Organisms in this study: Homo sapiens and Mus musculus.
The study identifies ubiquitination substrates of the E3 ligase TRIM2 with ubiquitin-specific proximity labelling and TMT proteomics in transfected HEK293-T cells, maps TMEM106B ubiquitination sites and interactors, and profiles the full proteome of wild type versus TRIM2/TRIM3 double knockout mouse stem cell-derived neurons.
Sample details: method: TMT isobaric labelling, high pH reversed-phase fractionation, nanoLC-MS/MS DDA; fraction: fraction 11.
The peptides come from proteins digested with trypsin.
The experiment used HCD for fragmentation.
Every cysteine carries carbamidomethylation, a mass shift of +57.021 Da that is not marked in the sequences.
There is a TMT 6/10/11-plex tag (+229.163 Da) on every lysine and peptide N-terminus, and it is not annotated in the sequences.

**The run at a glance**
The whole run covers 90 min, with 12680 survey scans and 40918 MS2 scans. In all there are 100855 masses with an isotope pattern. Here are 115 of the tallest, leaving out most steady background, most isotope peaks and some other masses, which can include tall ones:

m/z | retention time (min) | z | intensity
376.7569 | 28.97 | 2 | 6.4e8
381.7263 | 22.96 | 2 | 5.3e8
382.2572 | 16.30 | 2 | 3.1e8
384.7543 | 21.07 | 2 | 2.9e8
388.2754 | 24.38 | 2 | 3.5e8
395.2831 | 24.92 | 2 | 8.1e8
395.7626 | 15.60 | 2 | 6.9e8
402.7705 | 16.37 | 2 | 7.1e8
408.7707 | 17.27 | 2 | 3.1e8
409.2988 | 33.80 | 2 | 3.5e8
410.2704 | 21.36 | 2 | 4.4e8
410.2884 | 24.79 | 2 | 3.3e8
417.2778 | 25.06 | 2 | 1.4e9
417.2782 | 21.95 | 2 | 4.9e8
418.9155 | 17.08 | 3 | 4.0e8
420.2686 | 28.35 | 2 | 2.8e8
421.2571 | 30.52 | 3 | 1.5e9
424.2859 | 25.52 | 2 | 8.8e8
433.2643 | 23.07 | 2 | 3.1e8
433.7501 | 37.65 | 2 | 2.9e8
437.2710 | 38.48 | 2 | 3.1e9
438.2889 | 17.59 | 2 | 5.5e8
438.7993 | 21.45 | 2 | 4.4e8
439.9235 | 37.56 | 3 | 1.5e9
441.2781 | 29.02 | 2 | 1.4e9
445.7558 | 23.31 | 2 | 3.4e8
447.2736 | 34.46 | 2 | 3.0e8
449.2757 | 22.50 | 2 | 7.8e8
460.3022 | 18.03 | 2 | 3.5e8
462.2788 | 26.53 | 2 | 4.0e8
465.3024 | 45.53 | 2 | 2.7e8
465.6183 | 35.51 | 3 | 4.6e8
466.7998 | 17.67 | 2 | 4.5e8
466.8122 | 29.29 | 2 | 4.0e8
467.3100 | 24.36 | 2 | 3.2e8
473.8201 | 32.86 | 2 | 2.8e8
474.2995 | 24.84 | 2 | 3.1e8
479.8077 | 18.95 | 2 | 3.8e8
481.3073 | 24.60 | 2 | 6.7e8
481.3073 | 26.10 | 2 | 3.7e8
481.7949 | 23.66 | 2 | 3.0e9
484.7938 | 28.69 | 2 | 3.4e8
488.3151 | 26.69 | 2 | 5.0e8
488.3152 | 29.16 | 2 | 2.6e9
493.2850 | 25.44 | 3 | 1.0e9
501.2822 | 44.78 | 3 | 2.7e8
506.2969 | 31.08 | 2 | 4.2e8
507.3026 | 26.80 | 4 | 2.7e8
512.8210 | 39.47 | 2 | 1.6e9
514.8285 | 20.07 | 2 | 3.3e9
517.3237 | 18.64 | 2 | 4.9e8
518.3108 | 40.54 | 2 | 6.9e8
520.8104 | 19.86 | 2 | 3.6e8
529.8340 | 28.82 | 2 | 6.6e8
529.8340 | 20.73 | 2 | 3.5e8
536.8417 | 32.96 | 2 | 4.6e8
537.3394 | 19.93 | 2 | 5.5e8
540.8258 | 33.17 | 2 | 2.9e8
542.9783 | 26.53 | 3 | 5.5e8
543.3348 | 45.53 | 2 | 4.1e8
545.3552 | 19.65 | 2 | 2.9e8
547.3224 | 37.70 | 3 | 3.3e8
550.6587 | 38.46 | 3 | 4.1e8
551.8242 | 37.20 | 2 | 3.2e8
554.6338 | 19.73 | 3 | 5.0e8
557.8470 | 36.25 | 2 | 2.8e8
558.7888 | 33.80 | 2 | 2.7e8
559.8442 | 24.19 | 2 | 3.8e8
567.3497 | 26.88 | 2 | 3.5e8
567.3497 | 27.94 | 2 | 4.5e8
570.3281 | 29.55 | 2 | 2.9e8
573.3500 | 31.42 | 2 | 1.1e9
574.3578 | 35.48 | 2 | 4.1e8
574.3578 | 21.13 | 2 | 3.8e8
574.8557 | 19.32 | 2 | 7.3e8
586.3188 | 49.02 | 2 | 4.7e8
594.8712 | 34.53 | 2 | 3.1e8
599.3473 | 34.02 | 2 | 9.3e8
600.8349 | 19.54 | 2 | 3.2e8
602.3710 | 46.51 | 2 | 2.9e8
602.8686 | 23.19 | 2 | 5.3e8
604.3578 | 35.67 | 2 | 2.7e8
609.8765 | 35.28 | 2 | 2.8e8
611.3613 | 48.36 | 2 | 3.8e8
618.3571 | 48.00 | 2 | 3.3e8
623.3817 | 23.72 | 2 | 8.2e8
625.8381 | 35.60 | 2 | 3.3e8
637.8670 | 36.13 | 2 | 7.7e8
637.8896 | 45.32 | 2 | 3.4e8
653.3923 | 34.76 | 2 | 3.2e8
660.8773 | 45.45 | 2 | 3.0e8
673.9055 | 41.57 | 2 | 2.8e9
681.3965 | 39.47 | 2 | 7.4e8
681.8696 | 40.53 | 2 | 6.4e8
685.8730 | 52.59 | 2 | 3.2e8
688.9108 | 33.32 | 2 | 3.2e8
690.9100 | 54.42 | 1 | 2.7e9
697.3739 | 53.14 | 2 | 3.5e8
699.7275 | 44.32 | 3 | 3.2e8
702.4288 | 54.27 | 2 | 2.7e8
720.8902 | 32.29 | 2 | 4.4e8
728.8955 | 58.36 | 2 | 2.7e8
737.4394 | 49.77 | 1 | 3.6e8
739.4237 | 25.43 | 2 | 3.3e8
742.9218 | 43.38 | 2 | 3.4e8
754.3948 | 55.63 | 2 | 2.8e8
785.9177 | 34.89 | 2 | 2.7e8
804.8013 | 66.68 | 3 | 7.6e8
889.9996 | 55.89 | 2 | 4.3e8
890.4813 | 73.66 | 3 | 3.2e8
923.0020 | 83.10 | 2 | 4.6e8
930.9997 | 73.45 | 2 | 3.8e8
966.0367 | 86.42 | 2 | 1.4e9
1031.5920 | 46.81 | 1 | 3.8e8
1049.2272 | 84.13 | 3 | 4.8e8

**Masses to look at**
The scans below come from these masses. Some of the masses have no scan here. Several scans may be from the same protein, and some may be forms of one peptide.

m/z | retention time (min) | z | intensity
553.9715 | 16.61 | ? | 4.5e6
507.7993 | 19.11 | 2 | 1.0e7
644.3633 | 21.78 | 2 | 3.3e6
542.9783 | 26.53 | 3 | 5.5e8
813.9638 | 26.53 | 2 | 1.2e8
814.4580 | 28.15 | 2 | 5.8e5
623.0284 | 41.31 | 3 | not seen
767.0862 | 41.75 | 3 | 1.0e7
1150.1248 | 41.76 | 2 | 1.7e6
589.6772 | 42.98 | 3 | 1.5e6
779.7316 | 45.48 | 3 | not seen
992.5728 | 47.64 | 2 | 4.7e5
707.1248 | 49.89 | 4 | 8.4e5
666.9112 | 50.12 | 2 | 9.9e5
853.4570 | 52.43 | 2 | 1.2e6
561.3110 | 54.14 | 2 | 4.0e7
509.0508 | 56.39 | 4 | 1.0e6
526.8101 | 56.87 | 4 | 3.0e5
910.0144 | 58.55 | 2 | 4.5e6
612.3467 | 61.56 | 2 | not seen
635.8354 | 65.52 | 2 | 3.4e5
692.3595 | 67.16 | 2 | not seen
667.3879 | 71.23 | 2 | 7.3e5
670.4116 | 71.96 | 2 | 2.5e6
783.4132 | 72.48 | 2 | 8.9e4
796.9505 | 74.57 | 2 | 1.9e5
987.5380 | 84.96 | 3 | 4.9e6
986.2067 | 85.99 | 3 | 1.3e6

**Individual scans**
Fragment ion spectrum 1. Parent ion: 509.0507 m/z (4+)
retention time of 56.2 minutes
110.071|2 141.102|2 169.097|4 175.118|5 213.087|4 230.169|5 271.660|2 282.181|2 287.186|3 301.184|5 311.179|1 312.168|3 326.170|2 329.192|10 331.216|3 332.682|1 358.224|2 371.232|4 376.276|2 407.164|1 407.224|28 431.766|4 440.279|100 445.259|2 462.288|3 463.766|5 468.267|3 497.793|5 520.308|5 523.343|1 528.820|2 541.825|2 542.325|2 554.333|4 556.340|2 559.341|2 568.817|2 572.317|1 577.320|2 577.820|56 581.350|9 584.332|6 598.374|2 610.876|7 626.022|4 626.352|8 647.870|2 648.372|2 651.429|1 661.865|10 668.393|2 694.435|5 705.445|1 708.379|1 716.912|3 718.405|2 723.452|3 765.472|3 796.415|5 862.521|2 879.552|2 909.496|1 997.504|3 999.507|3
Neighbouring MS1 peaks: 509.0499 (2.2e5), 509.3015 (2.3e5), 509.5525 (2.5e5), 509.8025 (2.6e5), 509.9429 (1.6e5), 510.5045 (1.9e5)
Peptide call: TNRPDIIDPAILRPGR (confidence 0.80); else TNRPDILDPALLRPGR (confidence 0.15); else TNRPDLLDPALLRPGR (confidence 0.05)
These differ only by I and L, which have the same mass.
Source protein: Transitional endoplasmic reticulum ATPase (Vcp, Q01853) (or a close relative)
Peak identities (best match): 141.102 is internal PA-CO, 169.097 is internal PA, 175.118 is y1, 213.087 is internal PD, 230.169 is tag ion, 282.181 is internal PAI, 301.184 is b3 2+, 311.179 is y3-H2O, 312.168 is y3-NH3, 326.170 is internal PDI, 329.192 is y3, 331.216 is b1, 407.224 is b5 2+, 431.766 is y8-NH3 2+, 440.279 is y8 2+, 445.259 is b2, 463.766 is b6 2+, 468.267 is y4-NH3, 497.793 is y9 2+, 520.308 is b7 2+, 554.333 is y10 2+, 568.817 is b8-H2O 2+, 577.820 is b8 2+, 581.350 is y5-NH3, 584.332 is b3-NH3, 598.374 is y5, 610.876 is y11 2+, 626.352 is b9 2+, 661.865 is b10 2+, 668.393 is y12 2+, 694.435 is y6-NH3, 716.912 is y13 2+, 718.405 is b11 2+, 765.472 is y7-NH3, 796.415 is b5-NH3, 862.521 is y8-NH3, 879.552 is y8, 909.496 is b6-NH3

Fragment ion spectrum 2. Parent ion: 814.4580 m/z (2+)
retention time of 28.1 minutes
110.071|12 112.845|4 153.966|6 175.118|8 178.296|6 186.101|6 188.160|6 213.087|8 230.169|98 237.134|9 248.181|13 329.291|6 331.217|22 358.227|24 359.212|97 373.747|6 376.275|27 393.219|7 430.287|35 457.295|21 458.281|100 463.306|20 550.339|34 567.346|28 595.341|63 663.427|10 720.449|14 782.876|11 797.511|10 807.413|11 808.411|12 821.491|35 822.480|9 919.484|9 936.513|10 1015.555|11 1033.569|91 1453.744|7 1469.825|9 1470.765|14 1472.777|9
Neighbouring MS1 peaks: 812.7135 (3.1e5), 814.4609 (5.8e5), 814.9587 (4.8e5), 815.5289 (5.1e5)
Peptide call: Q[+0.9840]VHPDTGISSK (confidence 0.99)
Source protein: Histone H2B type 1-C/E/G (H2bc4, Q6ZWY9) (or a close relative)
Peak identities: 110.071 is imm H, 213.087 is internal PD, 230.169 is tag ion, 237.134 is internal VH, 331.217 is a1, 359.212 is b1, 376.275 is y1, 430.287 is a2, 458.281 is b2, 463.306 is y2, 550.339 is y3, 567.346 is a3, 595.341 is b3, 663.427 is y4, 720.449 is y5, 807.413 is b5, 821.491 is y6, 919.484 is y7-NH3, 936.513 is y7, 1015.555 is y8-H2O, 1033.569 is y8

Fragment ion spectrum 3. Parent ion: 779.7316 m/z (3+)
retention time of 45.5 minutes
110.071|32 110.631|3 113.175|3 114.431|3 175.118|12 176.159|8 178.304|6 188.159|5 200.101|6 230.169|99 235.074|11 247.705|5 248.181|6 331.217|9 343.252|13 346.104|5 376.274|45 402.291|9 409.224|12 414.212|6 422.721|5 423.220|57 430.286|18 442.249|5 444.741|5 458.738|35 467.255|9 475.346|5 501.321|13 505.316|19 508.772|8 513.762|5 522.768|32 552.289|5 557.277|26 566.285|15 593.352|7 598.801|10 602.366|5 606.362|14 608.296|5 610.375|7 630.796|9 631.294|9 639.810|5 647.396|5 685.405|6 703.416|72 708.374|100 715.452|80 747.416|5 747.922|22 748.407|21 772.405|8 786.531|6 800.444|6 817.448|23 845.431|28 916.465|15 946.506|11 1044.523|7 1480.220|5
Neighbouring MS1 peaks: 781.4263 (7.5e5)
Peptide call: LSYDHAQSM[+15.9949]IENPTEK (confidence 0.99)
Source protein: DIS3-like exonuclease 2 (Dis3l2, Q8CI75)
Peak identities: 110.071 is imm H, 200.101 is internal AQ, 230.169 is tag ion, 235.074 is internal SM[+15.9949], 343.252 is b1, 376.274 is y1, 402.291 is a2, 414.212 is b5-H2O 2+, 423.220 is b5 2+, 430.286 is b2, 458.738 is b6 2+, 505.316 is y2, 513.762 is b7-H2O 2+, 522.768 is b7 2+, 557.277 is b8-H2O 2+, 566.285 is b8 2+, 593.352 is b3, 606.362 is y3, 630.796 is b9-H2O 2+, 631.294 is b9-NH3 2+, 639.810 is b9 2+, 685.405 is y4-H2O, 703.416 is y4, 708.374 is b4, 800.444 is y5-NH3, 817.448 is y5, 845.431 is b5, 916.465 is b6, 946.506 is y6, 1044.523 is b7

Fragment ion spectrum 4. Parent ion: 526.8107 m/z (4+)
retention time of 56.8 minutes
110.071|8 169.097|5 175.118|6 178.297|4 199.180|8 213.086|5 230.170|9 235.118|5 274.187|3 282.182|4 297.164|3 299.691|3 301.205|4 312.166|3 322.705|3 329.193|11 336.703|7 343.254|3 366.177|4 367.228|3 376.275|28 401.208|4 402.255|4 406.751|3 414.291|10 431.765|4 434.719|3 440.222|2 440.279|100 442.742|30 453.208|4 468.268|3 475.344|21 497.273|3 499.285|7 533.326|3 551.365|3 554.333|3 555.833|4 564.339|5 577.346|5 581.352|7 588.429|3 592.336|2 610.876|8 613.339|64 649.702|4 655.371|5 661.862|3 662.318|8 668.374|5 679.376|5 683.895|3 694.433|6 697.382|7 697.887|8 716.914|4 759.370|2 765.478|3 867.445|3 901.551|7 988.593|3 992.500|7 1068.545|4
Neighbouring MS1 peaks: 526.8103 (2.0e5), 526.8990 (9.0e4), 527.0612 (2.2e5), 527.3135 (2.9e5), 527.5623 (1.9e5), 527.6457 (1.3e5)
Peptide call: ATNRPDIIDPAILRPGR (confidence 0.90); else ATNRPDLLDPALLRPGR (confidence 0.05)
These differ only by I and L, which have the same mass.
Source protein: Transitional endoplasmic reticulum ATPase (Vcp, Q01853) (or a close relative)
Peak identities (best match): 169.097 is internal PA, 175.118 is y1, 213.086 is internal PD, 230.170 is tag ion, 282.182 is internal PAI, 299.691 is y5 2+, 301.205 is b1, 312.166 is y3-NH3, 329.193 is y3, 336.703 is b4 2+, 402.255 is b2, 431.765 is y8-NH3 2+, 440.279 is y8 2+, 442.742 is b6 2+, 468.268 is y4-NH3, 499.285 is b7 2+, 551.365 is internal PAILR, 554.333 is y10 2+, 555.833 is b8 2+, 581.352 is y5-NH3, 610.876 is y11 2+, 613.339 is b9 2+, 655.371 is b4-NH3, 661.862 is b10 2+, 694.433 is y6-NH3, 697.382 is b11 2+, 697.887 is b11 2+ M+1, 716.914 is y13 2+, 765.478 is y7-NH3, 867.445 is b6-NH3

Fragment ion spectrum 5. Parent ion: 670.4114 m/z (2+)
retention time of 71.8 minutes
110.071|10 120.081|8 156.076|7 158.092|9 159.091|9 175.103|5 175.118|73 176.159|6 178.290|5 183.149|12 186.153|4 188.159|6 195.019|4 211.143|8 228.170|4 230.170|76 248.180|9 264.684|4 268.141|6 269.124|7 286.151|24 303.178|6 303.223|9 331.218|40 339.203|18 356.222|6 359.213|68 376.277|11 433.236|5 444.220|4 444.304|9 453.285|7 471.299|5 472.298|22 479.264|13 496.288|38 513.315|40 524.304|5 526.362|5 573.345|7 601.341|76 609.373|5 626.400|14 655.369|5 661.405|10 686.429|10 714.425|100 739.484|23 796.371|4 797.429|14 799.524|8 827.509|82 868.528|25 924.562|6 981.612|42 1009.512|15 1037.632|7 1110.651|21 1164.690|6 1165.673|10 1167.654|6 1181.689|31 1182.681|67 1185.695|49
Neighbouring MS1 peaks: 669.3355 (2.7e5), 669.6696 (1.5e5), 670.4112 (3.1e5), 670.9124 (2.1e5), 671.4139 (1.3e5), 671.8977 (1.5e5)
Peptide call: EIEIIPLQR (confidence 0.99)
Source protein: Inositol monophosphatase 1 (Impa1, O55023)
Peak identities: 158.092 is y1-NH3, 175.118 is y1, 183.149 is internal IP-CO, 211.143 is internal IP, 230.170 is tag ion, 286.151 is y2-NH3, 303.178 is y2, 331.218 is a1, 339.203 is internal PLQ, 359.213 is b1, 444.304 is a2, 472.298 is b2, 496.288 is y4-NH3, 513.315 is y4, 573.345 is a3, 601.341 is b3, 609.373 is y5-NH3, 626.400 is y5, 661.405 is parent-H2O 2+, 686.429 is a4, 714.425 is b4, 739.484 is y6, 827.509 is b5, 868.528 is y7, 924.562 is b6, 981.612 is y8

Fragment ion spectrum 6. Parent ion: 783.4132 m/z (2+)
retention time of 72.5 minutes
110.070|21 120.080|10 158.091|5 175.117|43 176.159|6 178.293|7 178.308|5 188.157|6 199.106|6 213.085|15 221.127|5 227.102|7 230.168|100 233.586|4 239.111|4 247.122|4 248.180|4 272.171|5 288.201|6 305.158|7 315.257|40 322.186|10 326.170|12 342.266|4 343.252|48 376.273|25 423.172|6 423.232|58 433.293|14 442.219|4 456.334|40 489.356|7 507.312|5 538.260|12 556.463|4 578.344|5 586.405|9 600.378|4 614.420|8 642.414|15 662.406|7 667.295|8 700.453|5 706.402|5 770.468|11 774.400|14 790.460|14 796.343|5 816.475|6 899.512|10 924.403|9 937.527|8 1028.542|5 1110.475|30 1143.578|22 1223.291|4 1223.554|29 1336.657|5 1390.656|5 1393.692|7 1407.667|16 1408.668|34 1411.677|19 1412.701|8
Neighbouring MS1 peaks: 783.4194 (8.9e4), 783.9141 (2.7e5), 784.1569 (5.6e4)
Peptide call: IIWQEEDTFR (confidence 0.99)
Source protein: Calcineurin-binding protein cabin-1 (Cabin1, G3X8Q1)
Peak identities: 120.080 is imm F, 158.091 is y1-NH3, 175.117 is y1, 230.168 is tag ion, 305.158 is y2-NH3, 315.257 is a1, 322.186 is y2, 343.252 is b1, 423.232 is y3, 456.334 is b2, 538.260 is y4, 614.420 is a3, 642.414 is b3, 667.295 is y5, 770.468 is b4, 774.400 is parent-H2O 2+, 796.343 is y6, 899.512 is b5, 924.403 is y7, 1028.542 is b6, 1110.475 is y8, 1143.578 is b7, 1223.554 is y9

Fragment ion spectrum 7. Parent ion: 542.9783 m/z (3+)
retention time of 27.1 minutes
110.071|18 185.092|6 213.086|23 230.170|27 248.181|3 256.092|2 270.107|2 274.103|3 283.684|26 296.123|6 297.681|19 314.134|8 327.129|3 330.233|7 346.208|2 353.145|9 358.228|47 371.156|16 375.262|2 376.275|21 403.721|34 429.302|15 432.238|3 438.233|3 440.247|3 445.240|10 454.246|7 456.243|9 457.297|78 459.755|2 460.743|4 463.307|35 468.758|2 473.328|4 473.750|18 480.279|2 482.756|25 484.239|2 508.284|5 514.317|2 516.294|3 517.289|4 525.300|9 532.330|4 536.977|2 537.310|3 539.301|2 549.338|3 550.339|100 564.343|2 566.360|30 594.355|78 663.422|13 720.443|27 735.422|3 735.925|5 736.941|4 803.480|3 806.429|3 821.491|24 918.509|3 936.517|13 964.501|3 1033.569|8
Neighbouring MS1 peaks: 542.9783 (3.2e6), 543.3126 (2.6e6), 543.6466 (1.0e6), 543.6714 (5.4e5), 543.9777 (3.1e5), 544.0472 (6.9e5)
Relative to scan 2, this peptide measures about 0.99 Da lighter. The peaks in common include scan 2's y1, y2, y3, y4, y5, y6, y7 and y8. Shifted by that mass: that scan's b1 to 358.228, b2 to 457.297, b3 to 594.355, b5 to 806.429.
Peptide call: QVHPDTGISSK (confidence 0.99)
Source protein: Histone H2B type 1-C/E/G (H2bc4, Q6ZWY9) (or a close relative)
Peak identities: 110.071 is imm H, 185.092 is internal PD-CO, 213.086 is internal PD, 230.170 is tag ion, 256.092 is internal DTG-H2O, 274.103 is internal DTG, 296.123 is internal PDT-H2O, 297.681 is b3 2+, 314.134 is internal PDT, 330.233 is a1, 346.208 is b4 2+, 358.228 is b1, 371.156 is internal PDTG, 376.275 is y1, 403.721 is b5 2+, 429.302 is a2, 445.240 is b6-H2O 2+, 454.246 is b6 2+, 457.297 is b2, 459.755 is y7-H2O 2+, 463.307 is y2, 468.758 is y7 2+, 473.750 is b7-H2O 2+, 482.756 is b7 2+, 484.239 is internal PDTGI, 508.284 is y8-H2O 2+, 517.289 is y8 2+, 532.330 is y3-H2O, 536.977 is parent-H2O 3+, 537.310 is parent-H2O 3+ M+1, 539.301 is b8 2+, 550.339 is y3, 566.360 is a3, 594.355 is b3, 663.422 is y4, 720.443 is y5, 803.480 is y6-H2O, 806.429 is b5, 821.491 is y6, 918.509 is y7-H2O, 936.517 is y7, 964.501 is b7, 1033.569 is y8

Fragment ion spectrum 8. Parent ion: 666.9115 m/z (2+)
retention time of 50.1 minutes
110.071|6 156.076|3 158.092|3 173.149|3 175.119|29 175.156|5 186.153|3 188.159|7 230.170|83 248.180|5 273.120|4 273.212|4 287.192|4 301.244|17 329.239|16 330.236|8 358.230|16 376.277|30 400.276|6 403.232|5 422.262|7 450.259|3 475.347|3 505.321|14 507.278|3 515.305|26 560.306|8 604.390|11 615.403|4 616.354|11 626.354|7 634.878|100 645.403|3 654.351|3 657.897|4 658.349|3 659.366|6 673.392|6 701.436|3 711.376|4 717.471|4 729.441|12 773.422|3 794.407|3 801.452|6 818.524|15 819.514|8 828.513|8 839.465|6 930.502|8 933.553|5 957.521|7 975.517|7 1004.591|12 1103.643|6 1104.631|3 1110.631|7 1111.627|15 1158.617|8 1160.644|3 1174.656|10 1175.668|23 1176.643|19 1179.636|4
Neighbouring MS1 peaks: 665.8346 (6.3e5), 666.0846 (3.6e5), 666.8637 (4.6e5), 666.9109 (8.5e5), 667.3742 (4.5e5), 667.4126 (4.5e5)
Peptide call: VADTIVEK (confidence 0.99)
Source protein: Cytoplasmic dynein 2 heavy chain 1 (Dync2h1, Q45VK7)
Peak identities: 230.170 is tag ion, 301.244 is a1, 329.239 is b1, 376.277 is y1, 400.276 is b2, 505.321 is y2, 515.305 is b3, 604.390 is y3, 616.354 is b4, 717.471 is y4, 729.441 is b5, 818.524 is y5, 828.513 is b6, 933.553 is y6, 1004.591 is y7

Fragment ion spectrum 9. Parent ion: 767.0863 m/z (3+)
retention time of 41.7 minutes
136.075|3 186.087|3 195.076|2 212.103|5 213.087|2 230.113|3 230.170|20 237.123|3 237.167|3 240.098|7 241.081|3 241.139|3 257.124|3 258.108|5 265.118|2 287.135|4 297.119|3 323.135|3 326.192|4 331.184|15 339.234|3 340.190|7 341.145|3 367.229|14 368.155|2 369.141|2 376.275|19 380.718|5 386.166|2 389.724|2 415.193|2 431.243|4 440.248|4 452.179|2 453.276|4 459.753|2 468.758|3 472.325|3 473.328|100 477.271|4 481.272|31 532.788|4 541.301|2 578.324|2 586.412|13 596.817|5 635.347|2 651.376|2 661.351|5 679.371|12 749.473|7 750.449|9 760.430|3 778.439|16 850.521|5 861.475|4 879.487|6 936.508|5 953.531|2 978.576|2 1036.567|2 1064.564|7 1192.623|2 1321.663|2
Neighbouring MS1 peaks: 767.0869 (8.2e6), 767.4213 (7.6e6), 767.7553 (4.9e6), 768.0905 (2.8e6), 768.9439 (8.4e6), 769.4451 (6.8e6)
Peptide call: HNPTVTGQQEQTYLPK (confidence 0.99)
Source protein: La-related protein 4 (Larp4, Q8BWW4)
Peak identities: 136.075 is imm Y, 186.087 is internal GQ, 212.103 is internal NP, 230.113 is internal QT, 230.170 is tag ion, 237.123 is internal TY-CO, 237.167 is y2 2+, 240.098 is internal QE-H2O, 241.139 is b2 2+, 257.124 is internal QQ, 258.108 is internal QE, 265.118 is internal TY, 287.135 is internal TGQ, 331.184 is b4-H2O 2+, 339.234 is a1, 340.190 is b4 2+, 367.229 is b1, 368.155 is internal QQE-H2O, 376.275 is y1, 380.718 is b5-H2O 2+, 386.166 is internal QQE, 389.724 is b5 2+, 415.193 is internal TGQQ, 431.243 is b6-H2O 2+, 440.248 is b6 2+, 453.276 is a2, 459.753 is b7-H2O 2+, 468.758 is b7 2+, 473.328 is y2, 481.272 is b2, 532.788 is b8 2+, 578.324 is b3, 586.412 is y3, 596.817 is b9 2+, 651.376 is a4, 679.371 is b4, 749.473 is y4, 750.449 is a5, 760.430 is b5-H2O, 778.439 is b5, 850.521 is y5, 879.487 is b6, 936.508 is b7, 978.576 is y6, 1036.567 is a8, 1064.564 is b8, 1192.623 is b9, 1321.663 is b10

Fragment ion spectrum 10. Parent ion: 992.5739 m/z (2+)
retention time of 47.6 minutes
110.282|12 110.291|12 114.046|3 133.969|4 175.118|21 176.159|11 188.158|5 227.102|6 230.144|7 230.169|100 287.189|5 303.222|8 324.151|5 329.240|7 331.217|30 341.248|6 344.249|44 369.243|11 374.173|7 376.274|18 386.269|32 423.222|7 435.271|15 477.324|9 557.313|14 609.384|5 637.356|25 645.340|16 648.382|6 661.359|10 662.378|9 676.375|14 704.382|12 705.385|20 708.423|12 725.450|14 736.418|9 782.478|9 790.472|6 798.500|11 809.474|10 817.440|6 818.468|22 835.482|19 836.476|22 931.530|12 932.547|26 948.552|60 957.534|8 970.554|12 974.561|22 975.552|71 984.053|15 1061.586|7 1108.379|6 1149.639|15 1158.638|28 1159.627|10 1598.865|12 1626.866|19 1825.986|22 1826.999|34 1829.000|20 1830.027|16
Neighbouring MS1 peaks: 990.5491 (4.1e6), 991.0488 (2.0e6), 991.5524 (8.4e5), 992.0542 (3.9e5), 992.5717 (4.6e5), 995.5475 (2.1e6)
Peptide call: RPLETPPEVVCTK (confidence 0.90)
Source protein: RNA-binding protein Nova-2 (Nova2, A0A1W2P872)
Peak identities: 230.169 is tag ion, 376.274 is y1, 386.269 is b1, 423.222 is internal PPEV, 477.324 is y2, 637.356 is y3, 708.423 is b4-NH3, 725.450 is b4, 736.418 is y4, 809.474 is b5-NH3, 818.468 is y5-NH3, 835.482 is y5, 984.053 is parent-NH3 2+, 1061.586 is y7, 1149.639 is b8, 1158.638 is y8, 1598.865 is y12

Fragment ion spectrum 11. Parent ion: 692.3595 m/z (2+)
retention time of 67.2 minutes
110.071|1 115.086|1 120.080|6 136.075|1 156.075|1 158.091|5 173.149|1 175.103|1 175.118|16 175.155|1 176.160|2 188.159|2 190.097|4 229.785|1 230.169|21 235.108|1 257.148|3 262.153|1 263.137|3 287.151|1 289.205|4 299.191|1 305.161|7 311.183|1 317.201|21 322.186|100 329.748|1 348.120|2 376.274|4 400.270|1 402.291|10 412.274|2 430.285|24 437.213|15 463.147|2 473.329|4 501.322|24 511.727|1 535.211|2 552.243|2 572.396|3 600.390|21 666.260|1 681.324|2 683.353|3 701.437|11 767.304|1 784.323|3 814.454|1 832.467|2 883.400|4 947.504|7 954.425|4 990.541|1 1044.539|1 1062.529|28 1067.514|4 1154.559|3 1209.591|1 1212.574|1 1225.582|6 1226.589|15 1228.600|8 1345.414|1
Peptide call: SLAVTMDDFR (confidence 0.99)
Source protein: Transitional endoplasmic reticulum ATPase (Vcp, Q01853)
Peak identities: 120.080 is imm F, 158.091 is y1-NH3, 175.118 is y1, 230.169 is tag ion, 289.205 is a1, 305.161 is y2-NH3, 317.201 is b1, 322.186 is y2, 348.120 is internal TMD, 402.291 is a2, 412.274 is b2-H2O, 430.285 is b2, 437.213 is y3, 463.147 is internal TMDD, 473.329 is a3, 501.322 is b3, 535.211 is y4-NH3, 552.243 is y4, 572.396 is a4, 600.390 is b4, 683.353 is parent-H2O 2+, 701.437 is b5, 767.304 is y6-NH3, 784.323 is y6, 883.400 is y7, 947.504 is b7, 954.425 is y8, 1062.529 is b8, 1067.514 is y9, 1209.591 is b9

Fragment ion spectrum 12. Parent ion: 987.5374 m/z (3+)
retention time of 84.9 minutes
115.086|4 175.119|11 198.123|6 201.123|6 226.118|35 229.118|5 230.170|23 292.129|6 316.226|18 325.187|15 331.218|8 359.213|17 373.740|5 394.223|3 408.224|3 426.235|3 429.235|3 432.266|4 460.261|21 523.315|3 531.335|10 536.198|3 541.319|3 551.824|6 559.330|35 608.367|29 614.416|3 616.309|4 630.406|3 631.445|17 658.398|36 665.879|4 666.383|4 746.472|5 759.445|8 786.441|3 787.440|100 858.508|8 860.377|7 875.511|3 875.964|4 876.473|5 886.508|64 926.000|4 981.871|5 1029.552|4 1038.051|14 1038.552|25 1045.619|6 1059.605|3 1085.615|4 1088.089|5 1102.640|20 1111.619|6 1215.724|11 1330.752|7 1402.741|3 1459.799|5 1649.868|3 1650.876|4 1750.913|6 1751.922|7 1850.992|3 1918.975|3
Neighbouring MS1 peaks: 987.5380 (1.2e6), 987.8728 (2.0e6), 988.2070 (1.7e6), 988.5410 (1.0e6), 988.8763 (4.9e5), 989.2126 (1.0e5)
Peptide call: ETVVEVPQVTW[+3.9949]EDIGGLEDVKR (confidence 0.90)
Source protein: Transitional endoplasmic reticulum ATPase (Vcp, Q01853)
Peak identities: 175.119 is y1, 198.123 is internal PQ-CO, 201.123 is internal TV, 226.118 is internal PQ, 229.118 is internal VE, 230.170 is tag ion, 292.129 is internal TW[+3.9949], 316.226 is y3 2+, 325.187 is internal VPQ, 331.218 is a1, 359.213 is b1, 373.740 is y4 2+, 426.235 is internal PQVT, 429.235 is internal TVVE, 432.266 is a2, 460.261 is b2, 523.315 is y7 2+, 531.335 is a3, 536.198 is internal TW[+3.9949]ED, 541.319 is b3-H2O, 551.824 is y8 2+, 559.330 is b3, 608.367 is y9 2+, 614.416 is y3-NH3, 616.309 is internal PQVTW[+3.9949], 630.406 is a4, 631.445 is y3, 658.398 is b4, 665.879 is y10 2+, 666.383 is y10 2+ M+1, 746.472 is y4, 759.445 is a5, 787.440 is b5, 858.508 is a6, 875.511 is y5, 875.964 is y13 2+, 876.473 is y13 2+ M+1, 886.508 is b6, 981.871 is parent-NH3 3+, 1038.051 is y16 2+, 1038.552 is y16 2+ M+1, 1045.619 is y7, 1085.615 is y8-NH3, 1102.640 is y8, 1111.619 is b8, 1215.724 is y9, 1330.752 is y10, 1459.799 is y11, 1649.868 is y12, 1650.876 is y12 M+1, 1750.913 is y13, 1751.922 is y13 M+1

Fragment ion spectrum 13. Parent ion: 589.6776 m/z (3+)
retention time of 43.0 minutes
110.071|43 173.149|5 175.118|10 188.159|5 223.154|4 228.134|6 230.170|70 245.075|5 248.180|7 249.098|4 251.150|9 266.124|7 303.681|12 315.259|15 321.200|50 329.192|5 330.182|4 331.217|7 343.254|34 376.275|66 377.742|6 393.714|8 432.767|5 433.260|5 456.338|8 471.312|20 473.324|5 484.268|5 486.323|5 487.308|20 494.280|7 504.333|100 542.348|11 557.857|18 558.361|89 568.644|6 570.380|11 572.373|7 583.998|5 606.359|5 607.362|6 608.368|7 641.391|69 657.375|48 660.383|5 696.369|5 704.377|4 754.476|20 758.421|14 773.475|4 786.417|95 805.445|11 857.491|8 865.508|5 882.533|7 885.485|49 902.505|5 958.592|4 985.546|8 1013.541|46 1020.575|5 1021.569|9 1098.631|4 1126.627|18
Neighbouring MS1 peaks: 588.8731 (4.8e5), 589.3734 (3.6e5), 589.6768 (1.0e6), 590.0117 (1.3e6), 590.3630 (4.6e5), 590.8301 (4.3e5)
Peptide call: LNQNSNLIHQK (confidence 0.85)
Source protein: Cytoplasmic dynein 2 heavy chain 1 (Dync2h1, Q45VK7)
Peak identities: 110.071 is imm H, 223.154 is internal IH-CO, 228.134 is internal NL, 230.170 is tag ion, 251.150 is internal IH, 266.124 is internal HQ, 315.259 is a1, 321.200 is y3 2+, 343.254 is b1, 376.275 is y1, 377.742 is y4 2+, 486.323 is y2-H2O, 487.308 is y2-NH3, 504.333 is y2, 583.998 is parent-NH3 3+, 641.391 is y3, 704.377 is y10-NH3 2+, 754.476 is y4

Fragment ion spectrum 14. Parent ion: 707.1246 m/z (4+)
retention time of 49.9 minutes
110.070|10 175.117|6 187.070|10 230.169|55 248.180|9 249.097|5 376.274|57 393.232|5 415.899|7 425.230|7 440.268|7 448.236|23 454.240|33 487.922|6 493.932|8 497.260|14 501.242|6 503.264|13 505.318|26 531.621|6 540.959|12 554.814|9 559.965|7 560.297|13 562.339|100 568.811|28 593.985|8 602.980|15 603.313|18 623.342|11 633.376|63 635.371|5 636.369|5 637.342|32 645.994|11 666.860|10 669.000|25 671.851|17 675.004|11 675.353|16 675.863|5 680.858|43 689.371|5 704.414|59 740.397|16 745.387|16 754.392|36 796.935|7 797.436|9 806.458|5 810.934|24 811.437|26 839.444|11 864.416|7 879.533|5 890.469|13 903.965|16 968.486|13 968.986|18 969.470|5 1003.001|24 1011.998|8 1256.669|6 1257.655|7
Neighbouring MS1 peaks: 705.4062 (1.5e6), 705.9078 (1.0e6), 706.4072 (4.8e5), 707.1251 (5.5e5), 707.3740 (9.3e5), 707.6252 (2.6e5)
Peptide call: EKYPCHSFIGEESVAAGEK (confidence 0.99)
Source protein: Inositol monophosphatase 1 (Impa1, O55023)
Peak identities: 110.070 is imm H, 187.070 is internal GE, 230.169 is tag ion, 376.274 is y1, 425.230 is b6 3+, 440.268 is b3 2+, 454.240 is b7 3+, 503.264 is b8 3+, 505.318 is y2, 540.959 is b9 3+, 559.965 is b10 3+, 560.297 is b5-NH3 2+, 562.339 is y3, 568.811 is b5 2+, 602.980 is b11 3+, 603.313 is y10 2+, 633.376 is y4, 637.342 is b6 2+, 645.994 is b12 3+, 671.851 is b7-H2O 2+, 675.004 is b13 3+, 680.858 is b7 2+, 704.414 is y5, 745.387 is b8-H2O 2+, 754.392 is b8 2+, 810.934 is b9 2+, 811.437 is b9 2+ M+1, 839.444 is b10 2+, 879.533 is b3, 903.965 is b11 2+, 968.486 is b12 2+, 968.986 is b12 2+ M+1, 1003.001 is b13-H2O 2+, 1011.998 is b13 2+

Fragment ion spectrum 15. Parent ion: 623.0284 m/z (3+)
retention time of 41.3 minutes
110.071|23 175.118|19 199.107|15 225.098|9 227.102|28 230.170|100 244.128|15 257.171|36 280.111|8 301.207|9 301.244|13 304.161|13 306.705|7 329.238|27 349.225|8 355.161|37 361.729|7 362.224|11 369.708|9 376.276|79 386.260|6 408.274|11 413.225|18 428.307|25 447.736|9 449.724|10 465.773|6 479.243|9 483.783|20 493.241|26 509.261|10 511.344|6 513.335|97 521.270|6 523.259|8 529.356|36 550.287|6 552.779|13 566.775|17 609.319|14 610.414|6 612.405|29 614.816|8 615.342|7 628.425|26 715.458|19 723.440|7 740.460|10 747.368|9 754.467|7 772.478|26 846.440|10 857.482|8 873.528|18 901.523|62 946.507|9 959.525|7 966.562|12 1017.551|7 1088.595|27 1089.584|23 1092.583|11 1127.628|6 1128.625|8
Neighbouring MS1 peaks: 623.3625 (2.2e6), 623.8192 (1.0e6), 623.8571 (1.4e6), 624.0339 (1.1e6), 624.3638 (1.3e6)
Peptide call: VVTVSGEPEQVHK (confidence 0.99)
Source protein: RNA-binding protein Nova-2 (Nova2, A0A1W2P872)
Peak identities: 110.071 is imm H, 199.107 is internal EP-CO, 227.102 is internal EP, 230.170 is tag ion, 244.128 is internal VSG, 257.171 is y2 2+, 301.244 is a1, 306.705 is y3 2+, 329.238 is b1, 355.161 is internal PEQ, 362.224 is y4-NH3 2+, 376.276 is y1, 428.307 is b2, 483.783 is y6 2+, 511.344 is b3-H2O, 513.335 is y2, 529.356 is b3, 610.414 is b4-H2O, 612.405 is y3, 628.425 is b4, 715.458 is b5, 723.440 is y4-NH3, 740.460 is y4, 754.467 is b6-H2O, 772.478 is b6, 873.528 is a7, 901.523 is b7, 966.562 is y6, 1127.628 is b9, 1128.625 is b9 M+1

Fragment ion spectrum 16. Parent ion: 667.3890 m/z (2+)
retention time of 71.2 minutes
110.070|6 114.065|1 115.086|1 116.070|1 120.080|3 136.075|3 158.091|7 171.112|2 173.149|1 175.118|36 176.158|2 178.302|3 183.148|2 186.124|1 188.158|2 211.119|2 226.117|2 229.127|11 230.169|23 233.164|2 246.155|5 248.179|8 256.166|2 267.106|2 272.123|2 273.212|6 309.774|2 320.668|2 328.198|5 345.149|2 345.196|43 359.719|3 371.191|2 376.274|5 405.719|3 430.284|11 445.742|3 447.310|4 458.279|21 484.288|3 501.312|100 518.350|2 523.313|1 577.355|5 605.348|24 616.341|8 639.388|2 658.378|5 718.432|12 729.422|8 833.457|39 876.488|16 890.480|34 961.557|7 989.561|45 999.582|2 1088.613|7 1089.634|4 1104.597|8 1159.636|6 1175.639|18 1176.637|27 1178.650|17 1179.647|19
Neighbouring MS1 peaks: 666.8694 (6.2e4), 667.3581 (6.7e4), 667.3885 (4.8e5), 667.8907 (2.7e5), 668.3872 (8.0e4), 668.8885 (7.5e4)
Peptide call: DIFIDGVVAR (confidence 0.99)
Source protein: DIS3-like exonuclease 2 (Dis3l2, Q8CI75)
Peak identities: 120.080 is imm F, 158.091 is y1-NH3, 171.112 is internal VA, 175.118 is y1, 229.127 is y2-NH3, 230.169 is tag ion, 246.155 is y2, 256.166 is internal GVV, 272.123 is internal DGV, 328.198 is y3-NH3, 345.196 is b1, 371.191 is internal DGVV, 430.284 is a2, 458.279 is b2, 484.288 is y5-NH3, 501.312 is y5, 577.355 is a3, 605.348 is b3, 616.341 is y6, 658.378 is parent-H2O 2+, 718.432 is b4, 729.422 is y7, 833.457 is b5, 876.488 is y8, 890.480 is b6, 1088.613 is b8

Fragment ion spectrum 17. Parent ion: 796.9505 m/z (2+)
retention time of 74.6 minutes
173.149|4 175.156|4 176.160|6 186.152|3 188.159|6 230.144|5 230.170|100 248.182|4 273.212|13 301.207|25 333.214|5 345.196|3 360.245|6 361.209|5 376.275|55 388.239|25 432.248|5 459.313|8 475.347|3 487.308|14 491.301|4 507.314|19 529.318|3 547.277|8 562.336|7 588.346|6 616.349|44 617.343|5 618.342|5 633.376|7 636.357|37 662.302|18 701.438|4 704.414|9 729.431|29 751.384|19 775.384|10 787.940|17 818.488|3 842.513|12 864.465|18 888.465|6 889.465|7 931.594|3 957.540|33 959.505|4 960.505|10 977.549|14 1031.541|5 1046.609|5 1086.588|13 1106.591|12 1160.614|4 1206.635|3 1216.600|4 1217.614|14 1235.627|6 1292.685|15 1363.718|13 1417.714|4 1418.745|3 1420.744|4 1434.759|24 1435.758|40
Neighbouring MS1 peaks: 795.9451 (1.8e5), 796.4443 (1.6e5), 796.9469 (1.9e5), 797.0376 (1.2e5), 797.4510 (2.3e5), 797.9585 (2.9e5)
Peptide call: ASVELLDEMK (confidence 0.99)
Source protein: Protein Aster-A (Gramd1a, Q8VEF1)
Peak identities: 230.170 is tag ion, 273.212 is a1, 301.207 is b1, 360.245 is a2, 376.275 is y1, 388.239 is b2, 459.313 is a3, 487.308 is b3, 507.314 is y2, 616.349 is b4, 618.342 is y3-H2O, 636.357 is y3, 701.438 is a5, 729.431 is b5, 751.384 is y4, 787.940 is parent-H2O 2+, 842.513 is b6, 864.465 is y5, 957.540 is b7, 977.549 is y6, 1086.588 is b8, 1106.591 is y7, 1217.614 is b9, 1292.685 is y9
Further peaks fit a co-eluting peptide: MADDLLAAADK (2+, m/z 796.44): 432.248 is b2, 491.301 is y2, 547.277 is b3, 562.336 is y3, 633.376 is y4, 662.302 is b4, 704.414 is y5, 775.384 is b5, 888.465 is b6, 959.505 is b7, 1216.600 is b10

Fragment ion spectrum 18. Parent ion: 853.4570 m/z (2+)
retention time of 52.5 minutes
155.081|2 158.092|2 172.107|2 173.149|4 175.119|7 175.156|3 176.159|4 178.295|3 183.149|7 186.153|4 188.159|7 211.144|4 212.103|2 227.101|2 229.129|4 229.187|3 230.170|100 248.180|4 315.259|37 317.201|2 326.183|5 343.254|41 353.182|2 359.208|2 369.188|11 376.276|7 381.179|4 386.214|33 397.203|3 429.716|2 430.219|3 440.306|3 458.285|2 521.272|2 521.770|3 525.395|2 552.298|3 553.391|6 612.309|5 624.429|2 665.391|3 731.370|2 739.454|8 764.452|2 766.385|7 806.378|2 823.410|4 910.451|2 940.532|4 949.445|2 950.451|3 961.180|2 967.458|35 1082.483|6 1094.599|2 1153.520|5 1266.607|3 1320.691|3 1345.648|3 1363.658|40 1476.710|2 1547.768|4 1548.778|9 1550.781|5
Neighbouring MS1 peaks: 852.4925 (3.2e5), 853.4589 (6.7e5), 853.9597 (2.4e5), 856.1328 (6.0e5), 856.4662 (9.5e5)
Peptide call: LPLADGSGPGPEPGGR (confidence 0.99)
Source protein: Calcineurin-binding protein cabin-1 (Cabin1, G3X8Q1)
Peak identities: 155.081 is internal GP, 158.092 is y1-NH3, 175.119 is y1, 183.149 is internal PL-CO, 211.144 is internal PL, 212.103 is internal GPG, 227.101 is internal PE, 230.170 is tag ion, 315.259 is a1, 343.254 is b1, 369.188 is y4-NH3, 381.179 is internal PGPE, 386.214 is y4, 440.306 is b2, 525.395 is a3, 553.391 is b3, 612.309 is y6, 624.429 is b4, 739.454 is b5, 766.385 is y8, 806.378 is y9-NH3, 823.410 is y9, 940.532 is b8, 949.445 is y11-H2O, 967.458 is y11, 1082.483 is y12, 1094.599 is b10, 1153.520 is y13, 1266.607 is y14, 1320.691 is b12, 1345.648 is y15-H2O, 1363.658 is y15

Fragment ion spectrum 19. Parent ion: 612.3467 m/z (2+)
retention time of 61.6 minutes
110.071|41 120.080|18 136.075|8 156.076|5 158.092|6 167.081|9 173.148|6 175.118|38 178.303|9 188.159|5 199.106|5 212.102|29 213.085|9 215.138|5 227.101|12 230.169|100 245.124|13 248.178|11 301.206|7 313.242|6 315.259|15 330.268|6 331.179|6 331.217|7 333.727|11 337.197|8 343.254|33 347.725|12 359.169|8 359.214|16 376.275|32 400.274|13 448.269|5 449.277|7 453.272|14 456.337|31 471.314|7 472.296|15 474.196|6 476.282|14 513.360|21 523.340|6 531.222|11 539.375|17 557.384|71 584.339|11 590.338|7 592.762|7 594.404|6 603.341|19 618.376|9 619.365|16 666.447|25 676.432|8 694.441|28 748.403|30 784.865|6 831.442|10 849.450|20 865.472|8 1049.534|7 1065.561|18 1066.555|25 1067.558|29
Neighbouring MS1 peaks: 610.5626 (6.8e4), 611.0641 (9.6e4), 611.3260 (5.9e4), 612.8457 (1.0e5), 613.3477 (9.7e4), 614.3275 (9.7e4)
Peptide call: ELFETISR (confidence 0.98)
Source protein: Cytoplasmic dynein 2 heavy chain 1 (Dync2h1, Q45VK7)
Peak identities: 120.080 is imm F, 158.092 is y1-NH3, 175.118 is y1, 230.169 is tag ion, 245.124 is y2-NH3, 331.217 is a1, 359.214 is b1, 472.296 is b2, 476.282 is y4, 603.341 is parent-H2O 2+, 619.365 is b3, 748.403 is b4, 831.442 is b5-H2O, 849.450 is b5, 865.472 is y7

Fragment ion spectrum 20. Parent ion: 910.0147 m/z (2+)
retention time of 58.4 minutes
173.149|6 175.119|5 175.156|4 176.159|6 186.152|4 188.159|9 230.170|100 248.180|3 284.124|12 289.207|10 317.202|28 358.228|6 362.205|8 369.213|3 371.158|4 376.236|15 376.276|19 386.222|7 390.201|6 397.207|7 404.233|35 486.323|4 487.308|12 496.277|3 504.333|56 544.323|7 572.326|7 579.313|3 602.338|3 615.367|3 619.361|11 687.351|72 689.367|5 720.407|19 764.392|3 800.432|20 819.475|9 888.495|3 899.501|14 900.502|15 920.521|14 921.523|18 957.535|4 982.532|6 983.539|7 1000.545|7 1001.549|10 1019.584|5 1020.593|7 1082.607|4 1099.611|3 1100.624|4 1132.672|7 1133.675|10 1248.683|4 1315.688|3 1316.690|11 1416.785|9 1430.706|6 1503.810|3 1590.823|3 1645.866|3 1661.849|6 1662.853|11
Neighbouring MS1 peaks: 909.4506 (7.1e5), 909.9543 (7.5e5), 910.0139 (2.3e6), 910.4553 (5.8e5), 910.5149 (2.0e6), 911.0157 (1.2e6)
Peptide call: SSPADLVTVTDQK (confidence 0.99)
Source protein: Inositol monophosphatase 1 (Impa1, O55023)
Peak identities: 230.170 is tag ion, 284.124 is internal PAD, 289.207 is a1, 317.202 is b1, 371.158 is internal SPAD, 376.236 is a2, 376.276 is y1, 386.222 is b2-H2O, 397.207 is internal PADL, 404.233 is b2, 486.323 is y2-H2O, 487.308 is y2-NH3, 496.277 is internal PADLV, 504.333 is y2, 572.326 is b4, 602.338 is y3-NH3, 619.361 is y3, 687.351 is b5, 720.407 is y4, 800.432 is b6, 819.475 is y5, 899.501 is b7, 900.502 is b7 M+1, 920.521 is y6, 982.532 is b8-H2O, 983.539 is b8-H2O M+1, 1000.545 is b8, 1019.584 is y7, 1099.611 is b9, 1100.624 is b9 M+1, 1132.672 is y8, 1315.688 is b11

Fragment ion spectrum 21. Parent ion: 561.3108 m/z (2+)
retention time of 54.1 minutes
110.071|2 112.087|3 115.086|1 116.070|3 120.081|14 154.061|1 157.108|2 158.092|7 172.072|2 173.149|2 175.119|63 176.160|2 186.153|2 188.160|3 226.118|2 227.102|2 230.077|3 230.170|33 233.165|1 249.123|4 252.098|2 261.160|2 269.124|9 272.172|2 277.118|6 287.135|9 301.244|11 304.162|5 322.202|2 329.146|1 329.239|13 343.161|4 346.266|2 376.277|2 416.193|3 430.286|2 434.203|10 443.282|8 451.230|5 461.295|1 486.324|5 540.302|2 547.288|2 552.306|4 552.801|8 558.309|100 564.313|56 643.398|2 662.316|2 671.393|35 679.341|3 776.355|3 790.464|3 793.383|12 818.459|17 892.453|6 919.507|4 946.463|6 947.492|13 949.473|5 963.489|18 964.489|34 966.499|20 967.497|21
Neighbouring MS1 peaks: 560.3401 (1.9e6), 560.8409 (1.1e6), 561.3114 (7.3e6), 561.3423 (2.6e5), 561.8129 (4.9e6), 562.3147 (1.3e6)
Peptide call: VNDIFER (confidence 0.99)
Source protein: Histone H2B type 1-C/E/G (H2bc4, Q6ZWY9) (or a close relative)
Peak identities: 112.087 is imm R-NH3, 120.081 is imm F, 157.108 is y1-H2O, 158.092 is y1-NH3, 175.119 is y1, 230.077 is internal ND, 230.170 is tag ion, 233.165 is internal IF-CO, 249.123 is internal FE-CO, 261.160 is internal IF, 277.118 is internal FE, 287.135 is y2-NH3, 301.244 is a1, 304.162 is y2, 329.239 is b1, 343.161 is internal NDI, 434.203 is y3-NH3, 443.282 is b2, 451.230 is y3, 540.302 is b3-H2O, 547.288 is y4-NH3, 552.306 is parent-H2O 2+, 552.801 is parent-NH3 2+, 558.309 is b3, 564.313 is y4, 643.398 is a4, 662.316 is y5-NH3, 671.393 is b4, 679.341 is y5, 776.355 is y6-NH3, 790.464 is a5, 793.383 is y6, 818.459 is b5

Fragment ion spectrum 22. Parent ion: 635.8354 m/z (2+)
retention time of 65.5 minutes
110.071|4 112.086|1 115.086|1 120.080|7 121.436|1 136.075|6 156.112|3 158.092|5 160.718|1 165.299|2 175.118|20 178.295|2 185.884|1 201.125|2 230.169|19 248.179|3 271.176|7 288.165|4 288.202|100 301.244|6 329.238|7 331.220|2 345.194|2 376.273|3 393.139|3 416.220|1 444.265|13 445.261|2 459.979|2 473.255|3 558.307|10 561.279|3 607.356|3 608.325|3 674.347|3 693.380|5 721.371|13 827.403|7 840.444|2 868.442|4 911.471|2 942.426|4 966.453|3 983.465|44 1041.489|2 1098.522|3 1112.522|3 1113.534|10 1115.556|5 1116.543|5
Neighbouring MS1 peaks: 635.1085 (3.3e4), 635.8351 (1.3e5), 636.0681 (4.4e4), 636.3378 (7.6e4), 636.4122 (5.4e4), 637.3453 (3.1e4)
Peptide call: VDNYFDLR (confidence 0.99)
Source protein: Cytoplasmic dynein 2 heavy chain 1 (Dync2h1, Q45VK7)
Peak identities: 112.086 is imm R-NH3, 120.080 is imm F, 136.075 is imm Y, 158.092 is y1-NH3, 175.118 is y1, 230.169 is tag ion, 271.176 is y2-NH3, 288.202 is y2, 301.244 is a1, 329.238 is b1, 393.139 is internal DNY, 444.265 is b2, 558.307 is b3, 693.380 is a4, 721.371 is b4, 827.403 is y6, 840.444 is a5, 868.442 is b5, 942.426 is y7, 983.465 is b6

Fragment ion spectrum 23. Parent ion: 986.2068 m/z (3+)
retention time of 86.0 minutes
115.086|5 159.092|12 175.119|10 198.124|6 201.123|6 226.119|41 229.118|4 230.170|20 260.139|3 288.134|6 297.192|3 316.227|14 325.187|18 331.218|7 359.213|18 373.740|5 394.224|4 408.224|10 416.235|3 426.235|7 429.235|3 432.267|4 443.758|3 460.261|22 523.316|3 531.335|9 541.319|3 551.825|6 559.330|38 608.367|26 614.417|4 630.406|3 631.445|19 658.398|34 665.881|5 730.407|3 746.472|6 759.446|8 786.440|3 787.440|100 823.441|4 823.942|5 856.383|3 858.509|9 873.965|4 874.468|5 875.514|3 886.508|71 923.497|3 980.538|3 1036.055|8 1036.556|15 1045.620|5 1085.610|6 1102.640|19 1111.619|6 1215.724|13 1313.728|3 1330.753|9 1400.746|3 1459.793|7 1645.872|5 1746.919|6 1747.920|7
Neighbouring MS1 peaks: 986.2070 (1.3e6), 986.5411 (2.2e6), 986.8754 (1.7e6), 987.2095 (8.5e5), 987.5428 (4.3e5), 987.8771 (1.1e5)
Relative to scan 12, this peptide measures about 3.99 Da lighter. The peaks in common include scan 12's y7 2+, y8, y8 2+, y9, y9 2+, y10, y10 2+ and y11. Moved by the same mass, divided by the ion's charge: that scan's y12 to 1645.872, y13 to 1746.919, y13 2+ to 873.965, y16 2+ to 1036.055.
Peptide call: ETVVEVPQVTWEDIGGLEDVKR (confidence 0.99)
Source protein: Transitional endoplasmic reticulum ATPase (Vcp, Q01853)
Peak identities: 159.092 is imm W, 175.119 is y1, 198.124 is internal PQ-CO, 201.123 is internal TV, 226.119 is internal PQ, 229.118 is internal VE, 230.170 is tag ion, 260.139 is internal TW-CO, 288.134 is internal TW, 316.227 is y3 2+, 325.187 is internal VPQ, 331.218 is a1, 359.213 is b1, 373.740 is y4 2+, 426.235 is internal PQVT, 429.235 is internal TVVE, 432.267 is a2, 460.261 is b2, 523.316 is y7 2+, 531.335 is a3, 541.319 is b3-H2O, 551.825 is y8 2+, 559.330 is b3, 608.367 is y9 2+, 614.417 is y3-NH3, 630.406 is a4, 631.445 is y3, 658.398 is b4, 665.881 is y10 2+, 730.407 is y11 2+, 746.472 is y4, 759.446 is a5, 787.440 is b5, 823.441 is y12 2+, 823.942 is y12 2+ M+1, 858.509 is a6, 873.965 is y13 2+, 874.468 is y13 2+ M+1, 875.514 is y5, 886.508 is b6, 923.497 is y14 2+, 980.538 is parent-NH3 3+, 1036.055 is y16 2+, 1036.556 is y16 2+ M+1, 1045.620 is y7, 1102.640 is y8, 1111.619 is b8, 1215.724 is y9, 1313.728 is y10-NH3, 1330.753 is y10, 1459.793 is y11, 1645.872 is y12, 1746.919 is y13, 1747.920 is y13 M+1

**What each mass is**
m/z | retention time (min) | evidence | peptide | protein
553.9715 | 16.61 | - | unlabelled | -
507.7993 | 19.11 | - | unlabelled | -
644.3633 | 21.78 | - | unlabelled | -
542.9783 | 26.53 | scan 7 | QVHPDTGISSK | H2bc4 (or a close relative)
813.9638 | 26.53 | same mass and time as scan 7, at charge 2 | QVHPDTGISSK | H2bc4 (or a close relative)
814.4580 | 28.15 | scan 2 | Q[+0.9840]VHPDTGISSK | H2bc4 (or a close relative)
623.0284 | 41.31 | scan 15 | VVTVSGEPEQVHK | Nova2
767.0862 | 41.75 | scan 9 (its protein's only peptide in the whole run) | HNPTVTGQQEQTYLPK | Larp4 (rests on one peptide)
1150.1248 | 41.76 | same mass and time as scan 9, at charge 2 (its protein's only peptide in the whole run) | HNPTVTGQQEQTYLPK | Larp4 (rests on one peptide)
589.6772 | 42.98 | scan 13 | LNQNSNLIHQK | Dync2h1
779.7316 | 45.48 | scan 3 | LSYDHAQSM[+15.9949]IENPTEK | Dis3l2
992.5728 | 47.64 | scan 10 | RPLETPPEVVCTK | Nova2
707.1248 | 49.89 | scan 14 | EKYPCHSFIGEESVAAGEK | Impa1
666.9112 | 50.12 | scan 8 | VADTIVEK | Dync2h1
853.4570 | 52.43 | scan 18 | LPLADGSGPGPEPGGR | Cabin1
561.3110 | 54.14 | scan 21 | VNDIFER | H2bc4 (or a close relative)
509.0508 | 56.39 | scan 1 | TNRPDIIDPAILRPGR (I or L uncertain) | Vcp (or a close relative)
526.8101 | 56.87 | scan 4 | ATNRPDIIDPAILRPGR | Vcp (or a close relative)
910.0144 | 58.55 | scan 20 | SSPADLVTVTDQK | Impa1
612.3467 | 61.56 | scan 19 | ELFETISR | Dync2h1
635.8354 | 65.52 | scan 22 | VDNYFDLR | Dync2h1
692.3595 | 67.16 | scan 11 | SLAVTMDDFR | Vcp
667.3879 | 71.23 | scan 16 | DIFIDGVVAR | Dis3l2
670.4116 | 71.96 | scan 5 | EIEIIPLQR | Impa1
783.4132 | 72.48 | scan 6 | IIWQEEDTFR | Cabin1
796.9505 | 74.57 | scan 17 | ASVELLDEMK | Gramd1a
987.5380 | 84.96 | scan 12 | ETVVEVPQVTW[+3.9949]EDIGGLEDVKR | Vcp
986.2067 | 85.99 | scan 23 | ETVVEVPQVTWEDIGGLEDVKR | Vcp

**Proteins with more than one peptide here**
- Scans 1, 4, 11, 12 and 23: 4 peptides of Transitional endoplasmic reticulum ATPase (Vcp, Q01853). These scans cover residues 444-453, 466-487 and 622-638 of its 806 residues. 2 of the peptides could also come from a close relative.
- Scans 2, 7 and 21: 2 peptides of Histone H2B type 1-C/E/G (H2bc4, Q6ZWY9). These scans cover residues 48-58 and 67-73 of its 126 residues. Each could also come from a close relative.
- Scans 3 and 16: 2 peptides of DIS3-like exonuclease 2 (Dis3l2, Q8CI75). These scans cover residues 93-102 and 490-505 of its 870 residues.
- Scans 5, 14 and 20: 3 peptides of Inositol monophosphatase 1 (Impa1, O55023). These scans cover residues 37-49, 60-78 and 265-273 of its 277 residues.
- Scans 6 and 18: 2 peptides of Calcineurin-binding protein cabin-1 (Cabin1, G3X8Q1). These scans cover residues 854-863 and 1709-1724 of its 2187 residues.
- Scans 8, 13, 19 and 22: 4 peptides of Cytoplasmic dynein 2 heavy chain 1 (Dync2h1, Q45VK7). These scans cover residues 200-207, 1236-1243, 3930-3937 and 4049-4059 of its 4306 residues.
- Scans 10 and 15: 2 peptides of RNA-binding protein Nova-2 (Nova2, A0A1W2P872). These scans cover residues 11-23 and 179-191 of its 492 residues.